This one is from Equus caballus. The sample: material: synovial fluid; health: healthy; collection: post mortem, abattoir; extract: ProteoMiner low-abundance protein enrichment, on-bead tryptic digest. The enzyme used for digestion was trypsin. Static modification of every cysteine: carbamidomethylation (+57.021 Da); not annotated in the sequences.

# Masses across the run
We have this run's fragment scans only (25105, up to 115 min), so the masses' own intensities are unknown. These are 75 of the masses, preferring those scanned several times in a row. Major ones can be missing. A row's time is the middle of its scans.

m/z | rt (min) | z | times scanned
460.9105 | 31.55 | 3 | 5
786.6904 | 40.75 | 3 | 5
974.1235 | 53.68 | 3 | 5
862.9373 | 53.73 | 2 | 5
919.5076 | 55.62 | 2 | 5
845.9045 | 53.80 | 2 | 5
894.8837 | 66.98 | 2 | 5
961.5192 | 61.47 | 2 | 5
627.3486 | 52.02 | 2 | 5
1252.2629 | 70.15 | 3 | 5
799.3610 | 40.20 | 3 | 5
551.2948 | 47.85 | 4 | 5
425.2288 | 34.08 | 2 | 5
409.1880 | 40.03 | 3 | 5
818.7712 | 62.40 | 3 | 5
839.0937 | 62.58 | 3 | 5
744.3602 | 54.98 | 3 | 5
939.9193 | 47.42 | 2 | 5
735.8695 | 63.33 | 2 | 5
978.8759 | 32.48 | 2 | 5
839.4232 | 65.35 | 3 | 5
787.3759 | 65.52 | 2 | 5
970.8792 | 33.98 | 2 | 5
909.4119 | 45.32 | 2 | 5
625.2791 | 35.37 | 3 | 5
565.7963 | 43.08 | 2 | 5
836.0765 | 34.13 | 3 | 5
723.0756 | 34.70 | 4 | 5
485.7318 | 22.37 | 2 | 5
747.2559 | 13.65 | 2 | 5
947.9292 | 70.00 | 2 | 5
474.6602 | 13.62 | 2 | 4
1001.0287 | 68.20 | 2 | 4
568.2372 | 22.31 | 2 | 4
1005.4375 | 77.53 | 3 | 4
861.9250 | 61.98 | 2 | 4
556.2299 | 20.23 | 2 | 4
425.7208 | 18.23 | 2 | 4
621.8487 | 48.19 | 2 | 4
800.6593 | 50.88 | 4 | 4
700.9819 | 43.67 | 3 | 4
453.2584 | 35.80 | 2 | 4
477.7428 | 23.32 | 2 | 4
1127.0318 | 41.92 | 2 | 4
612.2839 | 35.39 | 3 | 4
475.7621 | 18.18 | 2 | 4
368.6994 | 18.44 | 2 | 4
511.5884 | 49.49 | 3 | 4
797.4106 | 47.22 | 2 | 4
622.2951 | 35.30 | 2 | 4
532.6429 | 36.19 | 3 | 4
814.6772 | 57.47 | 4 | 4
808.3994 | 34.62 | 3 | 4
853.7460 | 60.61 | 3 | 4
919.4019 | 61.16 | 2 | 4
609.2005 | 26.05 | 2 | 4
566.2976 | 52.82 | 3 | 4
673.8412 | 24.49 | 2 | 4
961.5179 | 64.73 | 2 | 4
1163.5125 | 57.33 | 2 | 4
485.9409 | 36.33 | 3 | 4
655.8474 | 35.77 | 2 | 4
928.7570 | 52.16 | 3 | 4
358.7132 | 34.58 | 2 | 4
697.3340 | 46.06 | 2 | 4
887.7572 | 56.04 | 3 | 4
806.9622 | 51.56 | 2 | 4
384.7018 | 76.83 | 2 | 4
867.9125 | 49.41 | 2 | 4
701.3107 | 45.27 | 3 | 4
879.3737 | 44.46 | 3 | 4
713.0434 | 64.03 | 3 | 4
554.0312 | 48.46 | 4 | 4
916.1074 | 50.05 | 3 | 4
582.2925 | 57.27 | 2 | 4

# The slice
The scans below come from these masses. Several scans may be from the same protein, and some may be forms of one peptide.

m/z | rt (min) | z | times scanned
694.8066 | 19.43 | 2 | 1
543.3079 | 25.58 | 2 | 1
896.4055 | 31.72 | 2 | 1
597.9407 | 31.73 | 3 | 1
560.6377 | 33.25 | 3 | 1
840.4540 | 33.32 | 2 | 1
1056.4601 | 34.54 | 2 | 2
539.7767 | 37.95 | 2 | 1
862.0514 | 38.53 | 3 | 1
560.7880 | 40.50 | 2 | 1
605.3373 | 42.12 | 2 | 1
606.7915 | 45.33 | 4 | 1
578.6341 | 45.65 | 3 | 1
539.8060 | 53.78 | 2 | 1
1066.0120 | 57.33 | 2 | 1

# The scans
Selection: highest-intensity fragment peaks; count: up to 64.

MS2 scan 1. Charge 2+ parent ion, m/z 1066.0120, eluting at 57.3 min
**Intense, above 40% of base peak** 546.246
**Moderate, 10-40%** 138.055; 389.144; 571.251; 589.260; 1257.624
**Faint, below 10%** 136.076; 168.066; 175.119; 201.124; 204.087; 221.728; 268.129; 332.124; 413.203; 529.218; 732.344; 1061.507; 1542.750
Top candidate: [Gln->pyro-Glu]-QGYGLSPSTPVSELSVPCNR (highly likely)
Protein: Coagulation factor XIII B chain (F13B, A0A9L0S2P1)
Interpreted peaks: 136.076 -> imm Y, 175.119 -> y1, 201.124 -> LS internal, 332.124 -> b3, 389.144 -> b4, 413.203 -> PVSE internal, 529.218 -> y4-NH3, 546.246 -> y4, 571.251 -> b6-H2O, 589.260 -> b6, 732.344 -> y6, 1061.507 -> y9, 1257.624 -> y11, 1542.750 -> y14

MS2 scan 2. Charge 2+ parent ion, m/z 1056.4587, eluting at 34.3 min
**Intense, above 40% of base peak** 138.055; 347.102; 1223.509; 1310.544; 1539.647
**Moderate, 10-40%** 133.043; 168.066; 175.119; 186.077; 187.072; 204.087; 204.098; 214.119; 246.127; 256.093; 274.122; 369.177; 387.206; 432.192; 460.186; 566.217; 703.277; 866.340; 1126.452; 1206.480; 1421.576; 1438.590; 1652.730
Top candidate: GECLITQSPPYYHCACR (almost certain)
Protein: Hyaluronan binding protein 2 (HABP2, F6VZ73)
Interpreted peaks: 133.043 -> imm C(cam), 175.119 -> y1, 187.072 -> b2, 246.127 -> CL-CO internal, 274.122 -> CL internal, 347.102 -> b3, 387.206 -> CLI internal, 432.192 -> a4, 460.186 -> b4, 566.217 -> y4, 703.277 -> y5, 866.340 -> y6, 1126.452 -> y8, 1206.480 -> y9-NH3, 1223.509 -> y9, 1310.544 -> y10, 1421.576 -> y11-NH3, 1438.590 -> y11, 1539.647 -> y12, 1652.730 -> y13

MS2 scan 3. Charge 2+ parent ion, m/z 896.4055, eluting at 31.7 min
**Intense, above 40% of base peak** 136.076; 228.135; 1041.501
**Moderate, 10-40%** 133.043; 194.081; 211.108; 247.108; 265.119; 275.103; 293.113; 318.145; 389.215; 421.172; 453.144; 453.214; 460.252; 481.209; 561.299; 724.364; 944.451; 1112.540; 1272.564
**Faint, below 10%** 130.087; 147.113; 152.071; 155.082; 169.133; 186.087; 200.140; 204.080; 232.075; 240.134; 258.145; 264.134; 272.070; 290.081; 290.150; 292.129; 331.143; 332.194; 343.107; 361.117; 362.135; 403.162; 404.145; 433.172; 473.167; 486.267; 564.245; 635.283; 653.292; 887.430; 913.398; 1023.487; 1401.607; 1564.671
Top candidate: VQYECAPGYYTAGGQK (almost certain)
Protein: Coagulation factor XIII B chain (F13B, A0A9L0S2P1)
Interpreted peaks: 130.087 -> y1-NH3, 133.043 -> imm C(cam), 136.076 -> imm Y, 147.113 -> y1, 155.082 -> PG internal, 186.087 -> GQ internal, 200.140 -> a2, 204.080 -> CA-CO internal, 211.108 -> b2-NH3, 228.135 -> b2, 232.075 -> CA internal, 247.108 -> YT-H2O internal, 258.145 -> y2-NH3, 264.134 -> QY-CO internal, 265.119 -> YT internal, 272.070 -> EC-H2O internal, 275.103 -> YE-H2O internal, 290.081 -> EC internal, 292.129 -> QY internal, 293.113 -> YE internal, 318.145 -> PGY internal, 332.194 -> y3, 343.107 -> ECA-H2O internal, 361.117 -> ECA internal, 389.215 -> y4, 403.162 -> QYE-H2O internal, 421.172 -> QYE internal, 453.144 -> YEC internal, 460.252 -> y5, 481.209 -> PGYY internal, 561.299 -> y6, 653.292 -> PGYYTA internal, 724.364 -> y7, 887.430 -> y8, 944.451 -> y9, 1023.487 -> y10-H2O, 1041.501 -> y10, 1112.540 -> y11, 1272.564 -> y12, 1401.607 -> y13, 1564.671 -> y14

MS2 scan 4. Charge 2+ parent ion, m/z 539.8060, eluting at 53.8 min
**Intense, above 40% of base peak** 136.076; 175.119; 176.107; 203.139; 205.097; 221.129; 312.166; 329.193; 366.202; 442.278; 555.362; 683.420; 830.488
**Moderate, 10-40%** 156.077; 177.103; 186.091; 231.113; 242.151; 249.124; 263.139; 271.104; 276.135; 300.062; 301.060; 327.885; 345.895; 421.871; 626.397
Top candidate: FTFGALLPGR (almost certain)
Protein: Sushi, nidogen and EGF-like domain-containing protein 1 (SNED1, F6RXB8)
Interpreted peaks: 175.119 -> y1, 177.103 -> FG-CO internal, 205.097 -> FG internal, 221.129 -> a2, 231.113 -> b2-H2O, 242.151 -> GAL internal, 249.124 -> b2, 276.135 -> FGA internal, 312.166 -> y3-NH3, 329.193 -> y3, 442.278 -> y4, 555.362 -> y5, 626.397 -> y6, 683.420 -> y7, 830.488 -> y8

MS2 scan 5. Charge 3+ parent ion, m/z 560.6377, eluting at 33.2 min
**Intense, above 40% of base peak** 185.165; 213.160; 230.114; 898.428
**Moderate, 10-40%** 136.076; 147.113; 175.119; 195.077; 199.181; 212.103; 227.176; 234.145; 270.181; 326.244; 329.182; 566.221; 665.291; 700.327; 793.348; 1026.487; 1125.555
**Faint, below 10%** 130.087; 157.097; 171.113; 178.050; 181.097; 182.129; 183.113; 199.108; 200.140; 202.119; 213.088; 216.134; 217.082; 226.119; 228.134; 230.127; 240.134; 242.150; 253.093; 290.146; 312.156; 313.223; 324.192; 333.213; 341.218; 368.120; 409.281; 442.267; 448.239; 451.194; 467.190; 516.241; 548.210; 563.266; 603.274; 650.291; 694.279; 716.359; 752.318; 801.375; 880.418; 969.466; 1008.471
Top candidate: TQVLLVGAPTHDDVSK (almost certain)
Protein: Phosphatidylinositol-glycan-specific phospholipase D (GPLD1, A0A9L0RLW0)
Interpreted peaks: 130.087 -> y1-NH3, 147.113 -> y1, 157.097 -> VG internal, 171.113 -> PT-CO internal, 181.097 -> PT-H2O internal, 185.165 -> VL-CO internal, 199.108 -> PT internal, 199.181 -> LL-CO internal, 200.140 -> QV-CO internal, 202.119 -> a2, 212.103 -> b2-H2O, 213.088 -> b2-NH3, 213.160 -> VL internal, 216.134 -> y2-H2O, 226.119 -> GAP internal, 227.176 -> LL internal, 228.134 -> QV internal, 230.114 -> b2, 234.145 -> y2, 253.093 -> HD internal, 270.181 -> LVG internal, 312.156 -> b3-NH3, 326.244 -> VLL internal, 329.182 -> b3, 333.213 -> y3, 341.218 -> QVL internal, 368.120 -> HDD internal, 442.267 -> b4, 448.239 -> y4, 451.194 -> PTHD internal, 467.190 -> HDDV internal, 563.266 -> y5, 566.221 -> PTHDD internal, 665.291 -> PTHDDV internal, 700.327 -> y6, 801.375 -> y7, 880.418 -> y8-H2O, 898.428 -> y8, 969.466 -> y9, 1008.471 -> y10-H2O, 1026.487 -> y10, 1125.555 -> y11

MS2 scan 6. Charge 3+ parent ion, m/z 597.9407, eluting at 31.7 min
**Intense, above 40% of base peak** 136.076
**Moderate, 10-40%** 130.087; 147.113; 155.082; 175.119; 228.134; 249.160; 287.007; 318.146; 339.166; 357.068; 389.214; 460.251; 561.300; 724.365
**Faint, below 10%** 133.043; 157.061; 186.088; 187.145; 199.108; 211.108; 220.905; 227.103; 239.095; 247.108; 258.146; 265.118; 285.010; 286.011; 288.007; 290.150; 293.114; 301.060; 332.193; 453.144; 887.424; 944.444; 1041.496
The same neutral mass as scan 3, in a different charge state and at about the same time. The peaks in common include scan 3's y3, y4, y5, y6, y7, y8, y9 and y10.
Top candidate: VQYECAPGYYTAGGQK (almost certain)
Protein: Coagulation factor XIII B chain (F13B, A0A9L0S2P1)
Interpreted peaks: 130.087 -> y1-NH3, 133.043 -> imm C(cam), 136.076 -> imm Y, 147.113 -> y1, 155.082 -> PG internal, 186.088 -> GQ internal, 211.108 -> b2-NH3, 228.134 -> b2, 247.108 -> YT-H2O internal, 258.146 -> y2-NH3, 265.118 -> YT internal, 293.114 -> YE internal, 318.146 -> PGY internal, 332.193 -> y3, 389.214 -> y4, 453.144 -> YEC internal, 460.251 -> y5, 561.300 -> y6, 724.365 -> y7, 887.424 -> y8, 944.444 -> y9, 1041.496 -> y10

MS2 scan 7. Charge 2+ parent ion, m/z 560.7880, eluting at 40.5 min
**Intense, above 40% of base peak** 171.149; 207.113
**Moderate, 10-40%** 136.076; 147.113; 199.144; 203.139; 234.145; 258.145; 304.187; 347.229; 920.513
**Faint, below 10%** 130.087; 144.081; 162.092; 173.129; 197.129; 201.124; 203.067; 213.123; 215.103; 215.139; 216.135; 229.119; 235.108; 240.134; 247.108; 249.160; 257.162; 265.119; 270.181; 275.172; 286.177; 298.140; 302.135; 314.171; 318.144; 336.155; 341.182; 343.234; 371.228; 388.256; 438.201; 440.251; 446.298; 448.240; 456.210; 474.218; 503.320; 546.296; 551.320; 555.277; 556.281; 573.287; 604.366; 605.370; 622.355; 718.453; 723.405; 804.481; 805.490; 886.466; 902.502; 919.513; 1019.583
Top candidate: SFYTAYLQK (almost certain)
Protein: Sulfhydryl oxidase (QSOX1, A0A9L0RP87)
Interpreted peaks: 130.087 -> y1-NH3, 136.076 -> imm Y, 147.113 -> y1, 207.113 -> a2, 235.108 -> b2, 257.162 -> y2-H2O, 258.145 -> y2-NH3, 275.172 -> y2, 318.144 -> YTA-H2O internal, 336.155 -> YTA internal, 371.228 -> y3-NH3, 388.256 -> y3, 551.320 -> y4, 622.355 -> y5, 723.405 -> y6, 886.466 -> y7
Likely also present: VVDSLTGVLSK (2+), giving 199.144 -> b2, 234.145 -> y2, 314.171 -> b3, 347.229 -> y3, 446.298 -> y4, 503.320 -> y5, 604.366 -> y6, 804.481 -> y8, 919.513 -> y9

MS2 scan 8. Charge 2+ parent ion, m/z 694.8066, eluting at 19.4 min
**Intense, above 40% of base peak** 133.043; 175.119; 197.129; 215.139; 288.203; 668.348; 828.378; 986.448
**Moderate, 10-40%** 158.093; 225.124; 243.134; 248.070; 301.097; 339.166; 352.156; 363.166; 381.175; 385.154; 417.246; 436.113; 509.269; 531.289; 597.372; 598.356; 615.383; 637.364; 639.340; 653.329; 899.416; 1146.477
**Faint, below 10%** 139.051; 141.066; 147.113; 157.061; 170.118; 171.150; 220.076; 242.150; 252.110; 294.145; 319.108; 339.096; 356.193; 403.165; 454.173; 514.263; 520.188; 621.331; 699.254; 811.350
Top candidate: ELCSACHNELR (almost certain)
Protein: Sulfhydryl oxidase (QSOX1, A0A9L0RP87)
Interpreted peaks: 133.043 -> imm C(cam), 158.093 -> y1-NH3, 175.119 -> y1, 215.139 -> a2, 220.076 -> CS-CO internal, 225.124 -> b2-H2O, 243.134 -> b2, 248.070 -> CS internal, 252.110 -> HN internal, 288.203 -> y2, 301.097 -> CSA-H2O internal, 319.108 -> CSA internal, 385.154 -> b3-H2O, 403.165 -> b3, 417.246 -> y3, 514.263 -> y4-NH3, 531.289 -> y4, 668.348 -> y5, 811.350 -> y6-NH3, 828.378 -> y6, 899.416 -> y7, 986.448 -> y8, 1146.477 -> y9

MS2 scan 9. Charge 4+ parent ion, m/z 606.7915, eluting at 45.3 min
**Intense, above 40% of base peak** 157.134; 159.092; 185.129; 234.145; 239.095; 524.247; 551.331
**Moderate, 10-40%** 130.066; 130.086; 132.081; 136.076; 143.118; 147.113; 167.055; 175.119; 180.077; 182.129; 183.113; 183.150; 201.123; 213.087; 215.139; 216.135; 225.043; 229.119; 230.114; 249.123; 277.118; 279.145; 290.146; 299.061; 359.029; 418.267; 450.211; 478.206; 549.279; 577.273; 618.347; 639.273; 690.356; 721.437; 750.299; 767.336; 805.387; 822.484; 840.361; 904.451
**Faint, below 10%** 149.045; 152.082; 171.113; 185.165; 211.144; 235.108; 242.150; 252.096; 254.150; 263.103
Top candidate: no peptide assigned

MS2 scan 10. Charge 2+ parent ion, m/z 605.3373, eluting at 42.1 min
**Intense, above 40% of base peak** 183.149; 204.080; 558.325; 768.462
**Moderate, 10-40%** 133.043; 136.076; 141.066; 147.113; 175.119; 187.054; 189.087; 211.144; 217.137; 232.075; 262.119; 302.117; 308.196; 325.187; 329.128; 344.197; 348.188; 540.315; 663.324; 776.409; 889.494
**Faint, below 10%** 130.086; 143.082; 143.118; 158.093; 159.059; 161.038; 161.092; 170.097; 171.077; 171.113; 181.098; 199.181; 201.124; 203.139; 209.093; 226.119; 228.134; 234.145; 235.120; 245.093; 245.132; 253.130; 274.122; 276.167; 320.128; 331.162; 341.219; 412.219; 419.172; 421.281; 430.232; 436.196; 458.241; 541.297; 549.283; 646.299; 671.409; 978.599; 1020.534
Top candidate: CAPLPLPLNSK (almost certain)
Protein: Coagulation factor XIII B chain (F13B, A0A9L0S2P1)
Interpreted peaks: 130.086 -> y1-NH3, 133.043 -> a1, 147.113 -> y1, 204.080 -> a2, 232.075 -> b2, 234.145 -> y2, 308.196 -> PLP internal, 325.187 -> PLN internal, 329.128 -> b3, 331.162 -> y3-NH3, 348.188 -> y3, 412.219 -> PLNS internal, 421.281 -> PLPL internal, 540.315 -> y5-H2O, 541.297 -> y5-NH3, 558.325 -> y5, 671.409 -> y6, 768.462 -> y7, 978.599 -> y9
Likely also present: STMILNLCTR (2+), giving 175.119 -> y1, 189.087 -> b2, 276.167 -> y2, 320.128 -> b3, 436.196 -> y3, 549.283 -> y4, 663.324 -> y5, 776.409 -> y6, 889.494 -> y7, 1020.534 -> y8

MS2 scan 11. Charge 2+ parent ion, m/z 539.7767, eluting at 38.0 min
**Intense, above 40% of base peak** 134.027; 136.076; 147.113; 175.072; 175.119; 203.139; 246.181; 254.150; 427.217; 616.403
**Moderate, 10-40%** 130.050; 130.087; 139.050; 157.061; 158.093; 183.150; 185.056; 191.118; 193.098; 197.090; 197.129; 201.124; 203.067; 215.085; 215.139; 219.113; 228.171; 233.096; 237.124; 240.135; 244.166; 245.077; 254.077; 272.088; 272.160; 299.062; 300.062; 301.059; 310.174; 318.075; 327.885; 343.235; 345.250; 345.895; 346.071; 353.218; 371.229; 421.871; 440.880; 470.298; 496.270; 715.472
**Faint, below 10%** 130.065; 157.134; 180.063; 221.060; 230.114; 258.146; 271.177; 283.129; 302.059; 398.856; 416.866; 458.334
Top candidate: unidentified

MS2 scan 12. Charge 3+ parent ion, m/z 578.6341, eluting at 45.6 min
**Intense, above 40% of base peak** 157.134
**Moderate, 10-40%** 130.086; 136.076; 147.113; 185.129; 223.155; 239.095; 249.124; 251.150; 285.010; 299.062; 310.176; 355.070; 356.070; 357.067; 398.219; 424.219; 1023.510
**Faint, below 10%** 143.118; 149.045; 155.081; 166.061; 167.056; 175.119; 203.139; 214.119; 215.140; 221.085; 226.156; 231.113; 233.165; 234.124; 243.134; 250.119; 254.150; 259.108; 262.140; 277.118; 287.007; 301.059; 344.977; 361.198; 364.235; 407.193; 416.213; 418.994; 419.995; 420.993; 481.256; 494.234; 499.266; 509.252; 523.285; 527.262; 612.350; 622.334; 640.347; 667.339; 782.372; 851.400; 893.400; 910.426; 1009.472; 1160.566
Top candidate: ALEFLHLQDGSVNYK (almost certain)
Protein: Phosphatidylinositol-glycan-specific phospholipase D (GPLD1, A0A9L0RLW0)
Interpreted peaks: 130.086 -> y1-NH3, 136.076 -> imm Y, 147.113 -> y1, 157.134 -> a2, 185.129 -> b2, 214.119 -> VN internal, 215.140 -> LE-CO internal, 223.155 -> LH-CO internal, 243.134 -> LE internal, 249.124 -> EF-CO internal, 251.150 -> LH internal, 259.108 -> EF-H2O internal, 277.118 -> EF internal, 310.176 -> y2, 364.235 -> LHL internal, 398.219 -> FLH internal, 407.193 -> y3-NH3, 424.219 -> y3, 494.234 -> HLQD internal, 523.285 -> y4, 527.262 -> EFLH internal, 667.339 -> y6, 782.372 -> y7, 893.400 -> y8-NH3, 910.426 -> y8, 1023.510 -> y9, 1160.566 -> y10

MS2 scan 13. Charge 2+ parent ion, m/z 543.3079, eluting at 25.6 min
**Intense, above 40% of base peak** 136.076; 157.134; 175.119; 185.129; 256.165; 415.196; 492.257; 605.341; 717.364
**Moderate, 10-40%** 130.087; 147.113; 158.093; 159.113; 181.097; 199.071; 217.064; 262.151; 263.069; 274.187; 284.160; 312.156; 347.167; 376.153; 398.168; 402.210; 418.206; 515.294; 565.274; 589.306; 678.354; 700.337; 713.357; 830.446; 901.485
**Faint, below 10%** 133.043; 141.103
Top candidate: LAALQNSVNR (almost certain)
Protein: Fibulin-7 (FBLN7, F6WD07)
Interpreted peaks: 157.134 -> a2, 158.093 -> y1-NH3, 175.119 -> y1, 185.129 -> b2, 256.165 -> b3, 415.196 -> NSVN internal, 589.306 -> y5, 700.337 -> y6-NH3, 717.364 -> y6, 830.446 -> y7, 901.485 -> y8

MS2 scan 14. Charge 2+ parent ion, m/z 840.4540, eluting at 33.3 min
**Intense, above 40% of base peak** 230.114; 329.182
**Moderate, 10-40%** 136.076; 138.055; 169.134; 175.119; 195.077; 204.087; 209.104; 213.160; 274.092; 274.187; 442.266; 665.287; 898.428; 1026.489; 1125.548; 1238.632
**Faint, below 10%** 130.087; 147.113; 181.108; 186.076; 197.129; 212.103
Same neutral mass as scan 5, at another charge and at about the same time. The peaks in common include that scan's b2, b3, b4, y1, y8, y10 and y11.
Top candidate: TQVLLVGAPTHDDVSK (highly likely)
Protein: Phosphatidylinositol-glycan-specific phospholipase D (GPLD1, A0A9L0RLW0)
Interpreted peaks: 130.087 -> y1-NH3, 147.113 -> y1, 212.103 -> b2-H2O, 213.160 -> VL internal, 230.114 -> b2, 329.182 -> b3, 442.266 -> b4, 665.287 -> PTHDDV internal, 898.428 -> y8, 1026.489 -> y10, 1125.548 -> y11, 1238.632 -> y12

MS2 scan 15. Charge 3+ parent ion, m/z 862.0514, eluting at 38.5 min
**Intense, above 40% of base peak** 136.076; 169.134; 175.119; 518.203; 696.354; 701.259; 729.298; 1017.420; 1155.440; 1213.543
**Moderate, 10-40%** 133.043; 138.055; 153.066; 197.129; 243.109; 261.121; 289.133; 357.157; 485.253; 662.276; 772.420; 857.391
Top candidate: YPYTGQDCSTVVPVCKPNPCQN (highly likely)
Protein: Hyaluronan binding protein 2 (HABP2, F6VZ73)
Interpreted peaks: 133.043 -> imm C(cam), 136.076 -> imm Y, 169.134 -> VP-CO internal, 197.129 -> VP internal, 243.109 -> b2-H2O, 261.121 -> b2, 289.133 -> CK internal, 357.157 -> PVC internal, 485.253 -> PVCK internal, 518.203 -> y4, 662.276 -> PYTGQD internal, 729.298 -> y6, 857.391 -> y7, 1017.420 -> y8, 1155.440 -> b10-H2O, 1213.543 -> y10

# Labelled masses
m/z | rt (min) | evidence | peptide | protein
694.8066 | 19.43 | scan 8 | ELCSACHNELR | QSOX1
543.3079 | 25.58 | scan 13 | LAALQNSVNR | FBLN7
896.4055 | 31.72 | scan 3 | VQYECAPGYYTAGGQK | F13B
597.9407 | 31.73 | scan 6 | VQYECAPGYYTAGGQK | F13B
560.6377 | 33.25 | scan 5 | TQVLLVGAPTHDDVSK | GPLD1
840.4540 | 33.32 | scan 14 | TQVLLVGAPTHDDVSK | GPLD1
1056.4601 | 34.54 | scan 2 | GECLITQSPPYYHCACR | HABP2
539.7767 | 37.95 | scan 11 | unlabelled | -
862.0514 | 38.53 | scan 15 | YPYTGQDCSTVVPVCKPNPCQN | HABP2
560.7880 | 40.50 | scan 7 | SFYTAYLQK | QSOX1
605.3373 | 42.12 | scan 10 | CAPLPLPLNSK | F13B
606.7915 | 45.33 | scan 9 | unlabelled | -
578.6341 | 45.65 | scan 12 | ALEFLHLQDGSVNYK | GPLD1
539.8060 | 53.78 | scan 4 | FTFGALLPGR | SNED1
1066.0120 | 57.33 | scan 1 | [Gln->pyro-Glu]-QGYGLSPSTPVSELSVPCNR | F13B

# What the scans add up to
- Scans 1, 3, 6 and 10: 3 peptides of Coagulation factor XIII B chain (F13B, A0A9L0S2P1). These scans cover residues 230-245, 328-338 and 543-562 of its 727 residues.
- Scans 2 and 15: 2 peptides of Hyaluronan binding protein 2 (HABP2, F6VZ73). These scans cover residues 95-133 of its 257 residues.
- Scans 5, 12 and 14: 2 peptides of Phosphatidylinositol-glycan-specific phospholipase D (GPLD1, A0A9L0RLW0). These scans cover residues 43-57 and 671-686 of its 848 residues.
- Scans 7 and 8: 2 peptides of Sulfhydryl oxidase (QSOX1, A0A9L0RP87). These scans cover residues 256-264 and 465-475 of its 711 residues.